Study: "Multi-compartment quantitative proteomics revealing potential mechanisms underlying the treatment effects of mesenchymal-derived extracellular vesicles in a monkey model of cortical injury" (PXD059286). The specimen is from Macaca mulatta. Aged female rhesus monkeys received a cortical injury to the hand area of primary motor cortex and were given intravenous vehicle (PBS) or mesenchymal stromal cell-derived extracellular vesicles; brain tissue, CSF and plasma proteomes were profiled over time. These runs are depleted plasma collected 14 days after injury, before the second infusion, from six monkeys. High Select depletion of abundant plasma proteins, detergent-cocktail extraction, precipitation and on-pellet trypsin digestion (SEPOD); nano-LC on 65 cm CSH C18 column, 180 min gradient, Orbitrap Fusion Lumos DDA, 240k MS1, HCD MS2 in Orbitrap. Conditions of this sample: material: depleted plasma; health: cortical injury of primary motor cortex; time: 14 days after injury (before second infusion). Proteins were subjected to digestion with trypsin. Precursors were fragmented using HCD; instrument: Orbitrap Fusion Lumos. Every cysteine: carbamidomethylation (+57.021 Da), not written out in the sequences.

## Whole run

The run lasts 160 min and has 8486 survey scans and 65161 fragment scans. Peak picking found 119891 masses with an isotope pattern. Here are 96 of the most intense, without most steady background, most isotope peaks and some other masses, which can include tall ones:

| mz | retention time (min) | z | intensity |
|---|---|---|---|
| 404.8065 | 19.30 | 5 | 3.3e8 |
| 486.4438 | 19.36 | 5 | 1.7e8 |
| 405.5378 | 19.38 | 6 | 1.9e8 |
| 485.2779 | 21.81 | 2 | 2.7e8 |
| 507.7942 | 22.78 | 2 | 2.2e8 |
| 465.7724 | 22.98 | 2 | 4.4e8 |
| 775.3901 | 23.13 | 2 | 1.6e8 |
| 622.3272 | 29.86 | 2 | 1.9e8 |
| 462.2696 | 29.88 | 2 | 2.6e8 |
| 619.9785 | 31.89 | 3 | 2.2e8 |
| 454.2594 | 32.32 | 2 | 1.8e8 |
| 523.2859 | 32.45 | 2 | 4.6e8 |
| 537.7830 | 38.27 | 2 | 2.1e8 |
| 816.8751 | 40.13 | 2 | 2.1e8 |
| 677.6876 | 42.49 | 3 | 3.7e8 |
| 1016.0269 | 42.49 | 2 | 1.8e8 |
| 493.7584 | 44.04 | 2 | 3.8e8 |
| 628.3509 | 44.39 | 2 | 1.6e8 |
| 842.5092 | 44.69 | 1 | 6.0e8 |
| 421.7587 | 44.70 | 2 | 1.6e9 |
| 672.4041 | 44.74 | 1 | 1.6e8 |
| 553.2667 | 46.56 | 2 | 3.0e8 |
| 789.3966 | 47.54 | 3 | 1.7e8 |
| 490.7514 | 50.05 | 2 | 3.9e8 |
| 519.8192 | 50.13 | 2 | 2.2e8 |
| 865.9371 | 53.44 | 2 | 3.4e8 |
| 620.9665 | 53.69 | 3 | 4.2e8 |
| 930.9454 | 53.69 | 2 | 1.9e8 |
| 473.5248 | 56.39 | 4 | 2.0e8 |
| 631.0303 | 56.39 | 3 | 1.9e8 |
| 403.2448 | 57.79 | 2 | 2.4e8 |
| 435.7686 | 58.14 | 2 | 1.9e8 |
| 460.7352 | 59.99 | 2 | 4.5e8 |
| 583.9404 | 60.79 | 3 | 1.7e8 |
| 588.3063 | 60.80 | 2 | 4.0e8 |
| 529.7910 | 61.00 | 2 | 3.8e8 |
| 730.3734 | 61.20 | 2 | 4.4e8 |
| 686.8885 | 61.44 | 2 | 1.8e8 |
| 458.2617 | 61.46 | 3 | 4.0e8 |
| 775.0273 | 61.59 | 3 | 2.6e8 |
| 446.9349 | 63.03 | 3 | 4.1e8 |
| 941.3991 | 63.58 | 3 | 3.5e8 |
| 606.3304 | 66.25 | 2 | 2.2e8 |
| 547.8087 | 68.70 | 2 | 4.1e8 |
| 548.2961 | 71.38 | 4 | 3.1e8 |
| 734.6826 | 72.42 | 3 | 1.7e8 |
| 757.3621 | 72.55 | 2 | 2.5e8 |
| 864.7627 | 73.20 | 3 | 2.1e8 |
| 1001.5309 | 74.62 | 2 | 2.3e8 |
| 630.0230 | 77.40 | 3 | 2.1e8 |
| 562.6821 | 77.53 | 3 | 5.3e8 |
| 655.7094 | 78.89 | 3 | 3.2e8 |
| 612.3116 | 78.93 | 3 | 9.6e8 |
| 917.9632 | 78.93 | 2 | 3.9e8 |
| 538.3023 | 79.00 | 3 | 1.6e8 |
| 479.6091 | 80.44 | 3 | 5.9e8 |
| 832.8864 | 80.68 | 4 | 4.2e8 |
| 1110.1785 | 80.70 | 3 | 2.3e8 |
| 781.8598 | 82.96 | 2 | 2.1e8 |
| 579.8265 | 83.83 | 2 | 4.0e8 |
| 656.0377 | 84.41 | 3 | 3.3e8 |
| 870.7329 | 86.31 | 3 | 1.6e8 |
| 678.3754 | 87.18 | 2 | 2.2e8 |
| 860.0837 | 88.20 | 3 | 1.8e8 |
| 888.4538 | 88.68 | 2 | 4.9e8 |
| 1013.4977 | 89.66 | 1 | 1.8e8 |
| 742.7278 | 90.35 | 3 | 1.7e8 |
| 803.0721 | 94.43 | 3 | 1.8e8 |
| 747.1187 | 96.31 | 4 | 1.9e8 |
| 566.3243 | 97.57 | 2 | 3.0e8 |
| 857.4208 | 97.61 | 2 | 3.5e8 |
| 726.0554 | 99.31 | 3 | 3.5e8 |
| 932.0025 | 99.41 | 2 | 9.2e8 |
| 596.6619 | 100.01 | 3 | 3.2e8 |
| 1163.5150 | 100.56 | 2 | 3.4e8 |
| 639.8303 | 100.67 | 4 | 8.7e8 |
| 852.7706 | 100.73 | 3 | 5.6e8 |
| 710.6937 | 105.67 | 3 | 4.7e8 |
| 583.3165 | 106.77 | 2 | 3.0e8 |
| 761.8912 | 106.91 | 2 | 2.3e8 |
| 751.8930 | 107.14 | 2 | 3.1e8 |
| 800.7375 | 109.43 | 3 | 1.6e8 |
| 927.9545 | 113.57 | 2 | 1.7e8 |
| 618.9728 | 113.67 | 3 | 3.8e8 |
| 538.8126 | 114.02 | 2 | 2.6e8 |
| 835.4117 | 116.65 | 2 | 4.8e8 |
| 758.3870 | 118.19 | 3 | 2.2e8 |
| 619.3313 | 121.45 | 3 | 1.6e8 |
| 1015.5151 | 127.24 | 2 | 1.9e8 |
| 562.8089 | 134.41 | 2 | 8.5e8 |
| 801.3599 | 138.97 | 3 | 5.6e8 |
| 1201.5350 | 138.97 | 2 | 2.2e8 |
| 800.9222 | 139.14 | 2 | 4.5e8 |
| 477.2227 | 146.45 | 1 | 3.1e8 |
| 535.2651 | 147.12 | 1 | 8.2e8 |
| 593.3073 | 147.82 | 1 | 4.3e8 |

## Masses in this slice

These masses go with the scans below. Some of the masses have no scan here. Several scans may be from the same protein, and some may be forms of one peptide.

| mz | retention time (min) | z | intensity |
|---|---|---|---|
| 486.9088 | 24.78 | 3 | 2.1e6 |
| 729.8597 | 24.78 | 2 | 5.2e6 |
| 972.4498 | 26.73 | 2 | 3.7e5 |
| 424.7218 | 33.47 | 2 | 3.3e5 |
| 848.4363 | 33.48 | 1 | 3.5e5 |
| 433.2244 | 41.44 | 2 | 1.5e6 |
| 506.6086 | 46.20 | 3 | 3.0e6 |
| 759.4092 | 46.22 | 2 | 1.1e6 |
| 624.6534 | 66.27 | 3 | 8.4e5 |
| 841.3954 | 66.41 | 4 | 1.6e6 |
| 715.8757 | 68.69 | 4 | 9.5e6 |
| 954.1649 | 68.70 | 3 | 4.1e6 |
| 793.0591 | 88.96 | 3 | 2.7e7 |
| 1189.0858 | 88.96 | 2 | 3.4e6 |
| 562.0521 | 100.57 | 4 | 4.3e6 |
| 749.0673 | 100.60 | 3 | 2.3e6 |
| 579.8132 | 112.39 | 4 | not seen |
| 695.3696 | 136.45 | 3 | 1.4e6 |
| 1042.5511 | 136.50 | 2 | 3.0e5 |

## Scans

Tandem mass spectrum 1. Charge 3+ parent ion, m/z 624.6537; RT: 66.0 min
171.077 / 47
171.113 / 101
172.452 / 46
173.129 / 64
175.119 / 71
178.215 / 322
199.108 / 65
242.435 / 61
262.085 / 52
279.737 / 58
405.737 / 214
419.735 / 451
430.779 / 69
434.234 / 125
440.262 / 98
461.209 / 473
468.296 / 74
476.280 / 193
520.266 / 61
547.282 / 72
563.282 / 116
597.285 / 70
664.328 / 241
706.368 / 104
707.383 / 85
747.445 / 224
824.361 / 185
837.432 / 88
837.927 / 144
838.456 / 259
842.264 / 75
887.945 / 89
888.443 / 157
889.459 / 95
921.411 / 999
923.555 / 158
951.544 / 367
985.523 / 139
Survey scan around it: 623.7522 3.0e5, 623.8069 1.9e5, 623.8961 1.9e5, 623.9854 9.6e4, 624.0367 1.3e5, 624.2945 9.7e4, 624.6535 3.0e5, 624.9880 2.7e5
Proposed peptide: PTIRPICLPCTEGTTR
Probability correct: 0.99
Source protein: Complement C2 (C2, F6YJW2)
Peak annotations:
171.11,a2+
175.12,y1+
199.11,b2+
262.09,int(CT)
419.74,b7++
434.23,y4+
461.21,y8++
468.30,b4+
476.28,b8++
563.28,y5+
664.33,y6+
824.36,y7+
837.43,y14++
837.93,y14++ M+1
838.46,b7+
887.95,y15++
888.44,y15++ M+1
921.41,y8+
923.56,a8+
951.54,b8+

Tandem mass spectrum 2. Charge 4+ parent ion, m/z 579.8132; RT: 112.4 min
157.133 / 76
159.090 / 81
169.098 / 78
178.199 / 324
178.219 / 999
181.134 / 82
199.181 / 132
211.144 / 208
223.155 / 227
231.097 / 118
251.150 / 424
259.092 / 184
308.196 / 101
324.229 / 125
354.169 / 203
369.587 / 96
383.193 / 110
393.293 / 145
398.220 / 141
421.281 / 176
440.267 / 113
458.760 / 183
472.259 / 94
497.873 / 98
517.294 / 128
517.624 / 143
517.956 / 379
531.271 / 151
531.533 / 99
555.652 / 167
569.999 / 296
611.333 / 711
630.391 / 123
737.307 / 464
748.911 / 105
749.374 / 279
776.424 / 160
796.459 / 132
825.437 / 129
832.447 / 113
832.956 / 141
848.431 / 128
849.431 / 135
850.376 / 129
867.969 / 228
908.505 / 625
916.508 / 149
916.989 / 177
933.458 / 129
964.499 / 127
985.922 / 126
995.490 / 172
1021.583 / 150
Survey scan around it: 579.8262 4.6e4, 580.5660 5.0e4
Proposed peptide: EELLPAQDIKALFVSEEEKK
Probability correct: 0.90
Source protein: Complement C2 (C2, F6YJW2)
Peak annotations:
231.10,a2+
259.09,b2+
324.23,int(LLP)
354.17,b3-H2O+
611.33,y16+++
749.37,y6+
832.45,y14++
832.96,y14++ M+1
848.43,y7+
849.43,y7+ M+1
867.97,y15++
916.51,y16++
995.49,y8+

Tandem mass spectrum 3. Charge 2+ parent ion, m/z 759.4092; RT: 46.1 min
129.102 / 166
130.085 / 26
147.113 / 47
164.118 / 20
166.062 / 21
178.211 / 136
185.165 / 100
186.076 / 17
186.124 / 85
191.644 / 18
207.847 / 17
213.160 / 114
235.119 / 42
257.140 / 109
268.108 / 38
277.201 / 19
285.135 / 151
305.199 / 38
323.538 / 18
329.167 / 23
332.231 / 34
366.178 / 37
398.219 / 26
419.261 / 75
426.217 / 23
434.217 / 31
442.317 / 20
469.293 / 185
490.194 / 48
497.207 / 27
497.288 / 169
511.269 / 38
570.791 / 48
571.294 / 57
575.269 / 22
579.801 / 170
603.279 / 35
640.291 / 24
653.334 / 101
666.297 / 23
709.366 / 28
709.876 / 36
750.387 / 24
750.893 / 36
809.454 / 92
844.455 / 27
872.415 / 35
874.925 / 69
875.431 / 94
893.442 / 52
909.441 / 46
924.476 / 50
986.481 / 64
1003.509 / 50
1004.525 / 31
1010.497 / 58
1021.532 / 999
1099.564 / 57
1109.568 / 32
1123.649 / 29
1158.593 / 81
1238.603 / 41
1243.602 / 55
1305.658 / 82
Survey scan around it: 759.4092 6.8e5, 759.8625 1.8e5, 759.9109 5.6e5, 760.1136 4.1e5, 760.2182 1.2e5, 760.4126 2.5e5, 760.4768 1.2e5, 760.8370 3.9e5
Proposed peptide: VLFHPDYNISGKK
Probability correct: 0.99
Source protein: Complement C2 (C2, F6YJW2)
Peak annotations:
129.10,y1-H2O+
130.09,y1-NH3+
147.11,y1+
185.17,a2+
186.12,int(GK)
213.16,b2+
235.12,int(HP)
257.14,int(FH-CO)
285.14,int(FH)
332.23,y3+
398.22,int(LFH)
419.26,y4+
469.29,a4+
490.19,int(PDYN)
497.29,b4+
511.27,y9++
570.79,y10-H2O++
571.29,y10-H2O++ M+1
579.80,y10++
603.28,int(PDYNI)
653.33,y11++
709.37,b6+
709.88,y12++
750.89,p-NH3++
809.45,y7+
924.48,y8+
986.48,b8+
1021.53,y9+
1099.56,b9+
1158.59,y10+
1243.60,b11+
1305.66,y11+

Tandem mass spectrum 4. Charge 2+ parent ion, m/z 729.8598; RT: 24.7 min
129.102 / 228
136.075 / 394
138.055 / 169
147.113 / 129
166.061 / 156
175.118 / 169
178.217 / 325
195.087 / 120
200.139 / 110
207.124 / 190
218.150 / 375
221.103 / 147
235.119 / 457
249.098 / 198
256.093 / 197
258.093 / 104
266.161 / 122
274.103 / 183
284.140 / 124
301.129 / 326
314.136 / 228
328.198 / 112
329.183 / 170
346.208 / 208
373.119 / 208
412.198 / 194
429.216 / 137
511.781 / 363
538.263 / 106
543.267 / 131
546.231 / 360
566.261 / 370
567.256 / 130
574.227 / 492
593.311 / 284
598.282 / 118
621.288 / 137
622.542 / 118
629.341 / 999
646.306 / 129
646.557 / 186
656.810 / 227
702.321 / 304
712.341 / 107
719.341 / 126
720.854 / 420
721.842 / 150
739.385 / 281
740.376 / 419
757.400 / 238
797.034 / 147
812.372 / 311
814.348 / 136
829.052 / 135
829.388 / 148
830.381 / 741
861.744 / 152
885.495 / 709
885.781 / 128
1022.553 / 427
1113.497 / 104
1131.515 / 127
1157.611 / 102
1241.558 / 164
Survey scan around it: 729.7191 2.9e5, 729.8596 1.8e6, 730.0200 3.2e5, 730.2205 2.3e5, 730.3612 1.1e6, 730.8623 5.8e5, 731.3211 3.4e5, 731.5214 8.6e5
Proposed peptide: GTDYHKQPWQAK
Probability correct: 0.99
Source protein: Complement C2 (C2, F6YJW2)
Peak annotations:
129.10,y1-H2O+
136.08,imm. Y
147.11,y1+
200.14,y2-H2O+
218.15,y2+
256.09,b3-H2O+
266.16,int(HK)
274.10,b3+
284.14,int(PW)
301.13,int(YH)
328.20,y3-H2O+
329.18,y3-NH3+
346.21,y3+
412.20,int(QPW)
511.78,y8++
546.23,a5+
574.23,b5+
593.31,y9++
621.29,b10++
629.34,y5+
656.81,b11++
702.32,b6+
720.85,p-H2O++
740.38,y6-NH3+
757.40,y6+
812.37,b7-H2O+
830.38,b7+
885.50,y7+
1022.55,y8+

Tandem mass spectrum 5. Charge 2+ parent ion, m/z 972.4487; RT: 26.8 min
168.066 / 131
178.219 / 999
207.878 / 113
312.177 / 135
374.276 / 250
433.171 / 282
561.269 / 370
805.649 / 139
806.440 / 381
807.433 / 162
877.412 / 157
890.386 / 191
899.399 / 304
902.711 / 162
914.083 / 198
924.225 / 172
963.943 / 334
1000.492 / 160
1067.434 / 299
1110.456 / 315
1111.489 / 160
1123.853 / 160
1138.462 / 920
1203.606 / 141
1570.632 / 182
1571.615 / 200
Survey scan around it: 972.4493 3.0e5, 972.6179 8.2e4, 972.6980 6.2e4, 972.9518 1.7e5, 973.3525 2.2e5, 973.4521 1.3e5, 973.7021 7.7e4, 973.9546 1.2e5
Proposed peptide: GSCERDAQYAPGYDKVK
Probability correct: 0.90
Source protein: Complement C2 (C2, F6YJW2)
Peak annotations:
374.28,y3+
433.17,int(PGYD)
561.27,int(PGYDK)
806.44,y7+
890.39,b16-H2O++
899.40,b16++
963.94,p-NH3++
1067.43,b9+
1138.46,b10+
1570.63,b14+

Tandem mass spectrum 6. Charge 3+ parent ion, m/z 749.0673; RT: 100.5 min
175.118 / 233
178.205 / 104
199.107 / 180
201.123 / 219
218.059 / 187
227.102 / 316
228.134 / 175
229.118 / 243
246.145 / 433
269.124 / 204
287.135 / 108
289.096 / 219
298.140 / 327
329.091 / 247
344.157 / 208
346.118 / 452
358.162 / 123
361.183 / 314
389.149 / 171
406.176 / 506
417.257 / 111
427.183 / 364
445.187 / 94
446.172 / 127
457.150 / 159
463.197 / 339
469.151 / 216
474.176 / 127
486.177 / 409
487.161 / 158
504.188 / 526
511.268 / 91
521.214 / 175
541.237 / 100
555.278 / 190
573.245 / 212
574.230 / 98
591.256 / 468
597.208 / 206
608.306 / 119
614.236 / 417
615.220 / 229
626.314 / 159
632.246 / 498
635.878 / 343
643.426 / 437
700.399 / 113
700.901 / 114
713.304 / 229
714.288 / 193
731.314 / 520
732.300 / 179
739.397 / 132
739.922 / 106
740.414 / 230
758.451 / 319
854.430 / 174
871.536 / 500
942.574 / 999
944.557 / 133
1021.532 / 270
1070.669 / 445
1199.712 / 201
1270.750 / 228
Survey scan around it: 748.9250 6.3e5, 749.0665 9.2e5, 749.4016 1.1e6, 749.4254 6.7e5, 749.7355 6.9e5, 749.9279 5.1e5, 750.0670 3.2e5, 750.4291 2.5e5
Proposed peptide: DLEIEKVLFHPDYNISGKK
Probability correct: 0.60
Source protein: Complement C2 (C2, F6YJW2), if the peptide is right
Peak annotations:
201.12,a2+
229.12,b2+
358.16,b3+
511.27,y9++
1021.53,y9+

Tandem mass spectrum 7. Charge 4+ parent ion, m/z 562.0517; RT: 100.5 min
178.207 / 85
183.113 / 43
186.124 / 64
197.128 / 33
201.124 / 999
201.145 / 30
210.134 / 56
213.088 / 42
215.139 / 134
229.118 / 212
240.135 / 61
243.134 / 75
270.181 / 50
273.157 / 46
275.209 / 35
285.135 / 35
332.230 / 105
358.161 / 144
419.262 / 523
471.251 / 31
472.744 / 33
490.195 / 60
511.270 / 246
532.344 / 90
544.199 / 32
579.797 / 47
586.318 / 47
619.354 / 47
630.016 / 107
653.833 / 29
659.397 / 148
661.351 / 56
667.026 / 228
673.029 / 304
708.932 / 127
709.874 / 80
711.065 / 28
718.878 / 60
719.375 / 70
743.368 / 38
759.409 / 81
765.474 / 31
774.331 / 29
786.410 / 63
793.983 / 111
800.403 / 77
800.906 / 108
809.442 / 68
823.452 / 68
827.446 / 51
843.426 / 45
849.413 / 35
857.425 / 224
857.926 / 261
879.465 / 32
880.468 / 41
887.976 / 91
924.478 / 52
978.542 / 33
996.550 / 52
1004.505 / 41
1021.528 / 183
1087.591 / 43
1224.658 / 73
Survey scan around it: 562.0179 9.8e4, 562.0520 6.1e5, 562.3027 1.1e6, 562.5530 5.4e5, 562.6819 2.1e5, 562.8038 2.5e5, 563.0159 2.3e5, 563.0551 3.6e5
Relative to scan 3, this peptide measures about 727.37 Da heavier. The peaks in common include scan 3's y3+, y4+, y7+, y8+, y9+, y9++, y10++ and y12++. Moved by the same mass: scan 3's b4+ to 1224.66 (b10+ here).
Proposed peptide: DLEIEKVLFHPDYNISGKK
Probability correct: 0.99
Source protein: Complement C2 (C2, F6YJW2)
Peak annotations:
186.12,int(GK)
201.12,a2+
210.13,y4++
213.09,int(PD)
215.14,int(LE-CO)
229.12,b2+
243.13,int(LE)
273.16,int(SGK)
275.21,y2+
285.14,int(FH)
332.23,y3+
358.16,b3+
419.26,y4+
471.25,b4+
490.20,int(PDYN)
511.27,y9++
532.34,y5+
579.80,y10++
630.02,y16+++
661.35,b11++
673.03,y17+++
709.87,y12++
718.88,b12++
719.38,b12++ M+1
759.41,y13++
800.40,b13++
800.91,b13++ M+1
809.44,y7+
823.45,y14++
827.45,b7+
857.43,b14++
857.93,b14++ M+1
879.47,y15-NH3++
887.98,y15++
924.48,y8+
1004.51,y9-NH3+
1021.53,y9+
1087.59,b9+
1224.66,b10+

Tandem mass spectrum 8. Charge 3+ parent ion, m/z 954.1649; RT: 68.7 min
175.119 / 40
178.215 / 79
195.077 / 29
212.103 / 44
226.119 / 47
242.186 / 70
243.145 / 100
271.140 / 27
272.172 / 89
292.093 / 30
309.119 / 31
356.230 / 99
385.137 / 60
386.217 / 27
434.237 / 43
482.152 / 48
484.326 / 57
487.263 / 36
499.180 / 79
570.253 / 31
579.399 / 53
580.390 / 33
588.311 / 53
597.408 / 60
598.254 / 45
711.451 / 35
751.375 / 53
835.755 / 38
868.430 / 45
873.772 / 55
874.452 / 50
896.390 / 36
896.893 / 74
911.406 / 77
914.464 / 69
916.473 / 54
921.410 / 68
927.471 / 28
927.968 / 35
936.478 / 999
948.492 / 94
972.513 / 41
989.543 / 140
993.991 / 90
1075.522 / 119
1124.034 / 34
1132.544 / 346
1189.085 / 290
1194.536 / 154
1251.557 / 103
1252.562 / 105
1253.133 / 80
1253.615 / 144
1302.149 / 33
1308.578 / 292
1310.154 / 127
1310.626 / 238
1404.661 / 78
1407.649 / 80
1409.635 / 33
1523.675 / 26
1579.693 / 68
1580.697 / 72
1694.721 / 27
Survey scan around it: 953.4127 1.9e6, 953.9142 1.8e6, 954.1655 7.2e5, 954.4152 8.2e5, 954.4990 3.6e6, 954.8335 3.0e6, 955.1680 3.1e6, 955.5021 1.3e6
Against scan 1, the neutral mass is about 988.53 Da heavier. Shared peaks include scan 1's y1+, y4+ and y8+.
Proposed peptide: LKNKLNYDPTIRPICLPCTEGTTR
Probability correct: 0.99
Source protein: Complement C2 (C2, F6YJW2)
Peak annotations:
175.12,y1+
242.19,b2+
243.15,int(KN)
356.23,b3+
434.24,y4+
484.33,b4+
579.40,b5-H2O+
597.41,b5+
711.45,b6+
835.76,y21+++
873.77,y22+++
916.47,y23+++
921.41,y8+
927.47,y16-H2O++
927.97,y16-NH3++
936.48,y16++
948.49,p-NH3+++
972.51,b8-NH3+
989.54,b8+
993.99,y17++
1075.52,y18++
1124.03,y19-NH3++
1132.54,y19++
1189.09,y20++
1253.13,y21++
1310.15,y22++
1404.66,y12+
Further peaks fit a co-eluting peptide: NPDGDVGGPWCYTTNPR (2+), giving b2+ 212.10, y2+ 272.17, y3+ 386.22, y4+ 487.26, b5+ 499.18, y5+ 588.31, y6+ 751.38, y7+ 911.41, y9+ 1194.54, y10+ 1251.56, y11+ 1308.58, y12+ 1407.65, y14+ 1579.69, y15+ 1694.72

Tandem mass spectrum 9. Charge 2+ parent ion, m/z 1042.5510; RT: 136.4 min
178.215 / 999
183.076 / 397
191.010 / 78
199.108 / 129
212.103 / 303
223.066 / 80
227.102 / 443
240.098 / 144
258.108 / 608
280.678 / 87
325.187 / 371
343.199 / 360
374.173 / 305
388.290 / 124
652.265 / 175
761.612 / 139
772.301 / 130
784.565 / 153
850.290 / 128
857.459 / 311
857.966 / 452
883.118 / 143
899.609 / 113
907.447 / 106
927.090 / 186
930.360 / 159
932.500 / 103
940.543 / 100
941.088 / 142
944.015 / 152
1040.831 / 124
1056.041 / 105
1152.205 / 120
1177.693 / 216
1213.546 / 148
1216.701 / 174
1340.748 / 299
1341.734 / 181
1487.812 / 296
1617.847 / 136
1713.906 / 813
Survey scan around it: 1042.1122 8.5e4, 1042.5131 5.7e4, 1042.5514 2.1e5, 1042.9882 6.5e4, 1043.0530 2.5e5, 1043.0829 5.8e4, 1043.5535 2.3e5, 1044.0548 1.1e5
Proposed peptide: EAGIPEFYDYDVALIKLK
Probability correct: 0.90
Source protein: Complement C2 (C2, F6YJW2)
Peak annotations:
183.08,b2-H2O+
240.10,b3-H2O+
258.11,b3+
374.17,int(PEF)
388.29,y3+
652.27,int(PEFYD)
784.57,y7+
857.46,y14++
857.97,y14++ M+1
1177.69,y10+
1340.75,y11+
1487.81,y12+
1713.91,y14+

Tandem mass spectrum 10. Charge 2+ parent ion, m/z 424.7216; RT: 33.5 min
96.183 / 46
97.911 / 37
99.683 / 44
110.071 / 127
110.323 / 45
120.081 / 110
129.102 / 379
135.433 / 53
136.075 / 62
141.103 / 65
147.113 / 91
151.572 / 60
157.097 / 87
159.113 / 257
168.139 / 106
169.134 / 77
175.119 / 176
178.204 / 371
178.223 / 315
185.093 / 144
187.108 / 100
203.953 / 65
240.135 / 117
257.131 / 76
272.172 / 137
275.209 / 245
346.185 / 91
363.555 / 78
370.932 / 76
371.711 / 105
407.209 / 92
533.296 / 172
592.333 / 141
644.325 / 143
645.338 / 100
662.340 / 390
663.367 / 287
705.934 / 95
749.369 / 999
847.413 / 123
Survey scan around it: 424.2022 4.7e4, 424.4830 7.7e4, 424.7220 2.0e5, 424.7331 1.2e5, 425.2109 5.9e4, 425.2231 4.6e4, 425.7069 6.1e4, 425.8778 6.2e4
Proposed peptide: VSEEEKK
Probability correct: 0.98
Source protein: Complement C2 (C2, F6YJW2)
Peak annotations:
129.10,y1-H2O+
147.11,y1+
159.11,a2+
187.11,b2+
275.21,y2+
533.30,y4+
644.33,y5-H2O+
662.34,y5+
749.37,y6+

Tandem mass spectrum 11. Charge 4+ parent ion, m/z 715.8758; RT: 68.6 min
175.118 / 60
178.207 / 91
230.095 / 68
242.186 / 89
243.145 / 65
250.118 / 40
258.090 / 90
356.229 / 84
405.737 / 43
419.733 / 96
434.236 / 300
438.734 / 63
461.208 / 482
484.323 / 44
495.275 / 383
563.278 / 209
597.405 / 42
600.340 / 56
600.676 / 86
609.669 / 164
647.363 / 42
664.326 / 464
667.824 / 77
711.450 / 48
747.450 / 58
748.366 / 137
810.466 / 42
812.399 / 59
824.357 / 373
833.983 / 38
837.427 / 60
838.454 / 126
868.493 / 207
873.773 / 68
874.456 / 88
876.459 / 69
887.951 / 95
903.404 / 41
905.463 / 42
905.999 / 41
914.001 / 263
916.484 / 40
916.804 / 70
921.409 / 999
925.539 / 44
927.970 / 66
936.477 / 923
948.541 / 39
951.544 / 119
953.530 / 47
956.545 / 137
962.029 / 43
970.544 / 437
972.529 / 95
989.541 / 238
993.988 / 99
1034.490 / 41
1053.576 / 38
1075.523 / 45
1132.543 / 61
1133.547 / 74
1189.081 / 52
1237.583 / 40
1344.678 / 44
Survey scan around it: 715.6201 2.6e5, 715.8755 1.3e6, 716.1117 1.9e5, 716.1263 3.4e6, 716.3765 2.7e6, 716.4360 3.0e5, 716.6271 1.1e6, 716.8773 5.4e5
The same neutral mass as scan 8, in a different charge state and at about the same time. Recurring here: that scan's y4+, y8+, y16++, y17++, y18++, y19++, y20++ and y22+++.
Proposed peptide: LKNKLNYDPTIRPICLPCTEGTTR
Probability correct: 0.99
Source protein: Complement C2 (C2, F6YJW2)
Peak annotations:
175.12,y1+
230.10,int(PC-CO)
242.19,b2+
243.15,int(KN)
258.09,int(PC)
356.23,b3+
434.24,y4+
461.21,y8++
484.32,b4+
495.28,b8++
563.28,y5+
597.41,b5+
609.67,b15+++
647.36,b16+++
664.33,y6+
711.45,b6+
824.36,y7+
833.98,b14++
837.43,y14++
873.77,y22+++
887.95,y15++
903.40,y8-H2O+
914.00,b15++
921.41,y8+
927.97,y16-NH3++
936.48,y16++
962.03,b16-NH3++
970.54,b16++
989.54,b8+
993.99,y17++
1034.49,y9+
1075.52,y18++
1132.54,y19++
1189.08,y20++

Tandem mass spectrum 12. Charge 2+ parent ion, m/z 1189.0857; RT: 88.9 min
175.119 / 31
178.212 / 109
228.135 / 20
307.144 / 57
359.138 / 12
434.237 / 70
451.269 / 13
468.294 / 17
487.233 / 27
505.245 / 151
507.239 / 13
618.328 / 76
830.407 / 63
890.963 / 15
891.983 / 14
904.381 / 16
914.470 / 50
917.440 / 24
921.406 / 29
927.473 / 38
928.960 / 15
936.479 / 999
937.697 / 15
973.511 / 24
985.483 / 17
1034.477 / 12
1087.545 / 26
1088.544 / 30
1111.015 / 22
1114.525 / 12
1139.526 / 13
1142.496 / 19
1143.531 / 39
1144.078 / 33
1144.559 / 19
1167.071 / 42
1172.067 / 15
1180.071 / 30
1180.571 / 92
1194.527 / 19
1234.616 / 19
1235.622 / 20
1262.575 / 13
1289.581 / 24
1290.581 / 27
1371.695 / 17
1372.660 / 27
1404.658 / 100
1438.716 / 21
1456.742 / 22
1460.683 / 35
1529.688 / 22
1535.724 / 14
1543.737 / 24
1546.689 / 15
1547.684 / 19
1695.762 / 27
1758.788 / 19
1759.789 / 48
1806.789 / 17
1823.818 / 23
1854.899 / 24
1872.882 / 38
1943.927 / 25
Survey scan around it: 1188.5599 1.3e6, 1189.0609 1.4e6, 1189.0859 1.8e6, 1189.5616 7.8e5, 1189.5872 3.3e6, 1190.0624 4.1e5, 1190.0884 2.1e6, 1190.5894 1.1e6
Against scan 8, this peptide measures about 483.32 Da lighter. Shared peaks include scan 8's y1+, y4+, y8+, y12+ and y16++. Moved by the same mass: that scan's b6+ to 228.14 (b2+ here).
Proposed peptide: LNYDPTIRPICLPCTEGTTR
Probability correct: 0.90
Source protein: Complement C2 (C2, F6YJW2)
Peak annotations:
175.12,y1+
228.14,b2+
359.14,int(PCT)
434.24,y4+
468.29,int(PTIR)
904.38,y8-NH3+
921.41,y8+
927.47,y16-H2O++
936.48,y16++
973.51,b8+
985.48,y17-NH3++
1034.48,y9+
1180.07,p-H2O++
1180.57,p-NH3++
1194.53,y10+
1289.58,y11-H2O+
1290.58,y11-NH3+
1404.66,y12+
1456.74,b12+
1543.74,y13-NH3+
1854.90,y16-NH3+
1943.93,b16+
Further peaks fit a co-eluting peptide: VGPNSVQCYHFGLSPDLPTCK (2+), giving y2+ 307.14, y4+ 505.25, y5+ 618.33, y7+ 830.41, y8+ 917.44, y10+ 1087.55, b10+ 1142.50, y11+ 1234.62, b16+ 1758.79

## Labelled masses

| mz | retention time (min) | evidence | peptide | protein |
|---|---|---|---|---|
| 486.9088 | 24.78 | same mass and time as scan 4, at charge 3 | GTDYHKQPWQAK | Complement C2 (F6YJW2) |
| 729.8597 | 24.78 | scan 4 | GTDYHKQPWQAK | Complement C2 (F6YJW2) |
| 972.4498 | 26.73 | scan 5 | GSCERDAQYAPGYDKVK | Complement C2 (F6YJW2) |
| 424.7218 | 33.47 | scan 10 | VSEEEKK | Complement C2 (F6YJW2) |
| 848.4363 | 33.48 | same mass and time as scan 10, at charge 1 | VSEEEKK | Complement C2 (F6YJW2) |
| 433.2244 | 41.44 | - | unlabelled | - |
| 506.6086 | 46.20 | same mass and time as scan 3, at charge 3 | VLFHPDYNISGKK | Complement C2 (F6YJW2) |
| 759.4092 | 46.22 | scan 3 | VLFHPDYNISGKK | Complement C2 (F6YJW2) |
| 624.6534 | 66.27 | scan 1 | PTIRPICLPCTEGTTR | Complement C2 (F6YJW2) |
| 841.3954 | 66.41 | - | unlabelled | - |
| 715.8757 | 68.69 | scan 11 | LKNKLNYDPTIRPICLPCTEGTTR | Complement C2 (F6YJW2) |
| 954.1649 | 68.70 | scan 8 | LKNKLNYDPTIRPICLPCTEGTTR | Complement C2 (F6YJW2) |
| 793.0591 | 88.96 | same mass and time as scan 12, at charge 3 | LNYDPTIRPICLPCTEGTTR | Complement C2 (F6YJW2) |
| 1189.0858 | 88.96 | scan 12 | LNYDPTIRPICLPCTEGTTR | Complement C2 (F6YJW2) |
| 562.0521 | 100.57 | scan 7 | DLEIEKVLFHPDYNISGKK | Complement C2 (F6YJW2) |
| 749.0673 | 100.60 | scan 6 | DLEIEKVLFHPDYNISGKK (uncertain) | Complement C2 (F6YJW2), if the peptide is right |
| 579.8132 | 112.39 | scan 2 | EELLPAQDIKALFVSEEEKK | Complement C2 (F6YJW2) |
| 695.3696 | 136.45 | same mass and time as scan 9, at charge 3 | EAGIPEFYDYDVALIKLK | Complement C2 (F6YJW2) |
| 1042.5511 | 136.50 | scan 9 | EAGIPEFYDYDVALIKLK | Complement C2 (F6YJW2) |

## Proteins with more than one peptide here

- Scans 1, 2, 3, 4, 5, 7, 8, 9, 10, 11 and 12: 10 peptides of Complement C2 (C2, F6YJW2). These scans cover residues 989-1000, 1048-1106, 1121-1140 and 1155-1171 of its 1265 residues. Scan 6 may belong here too.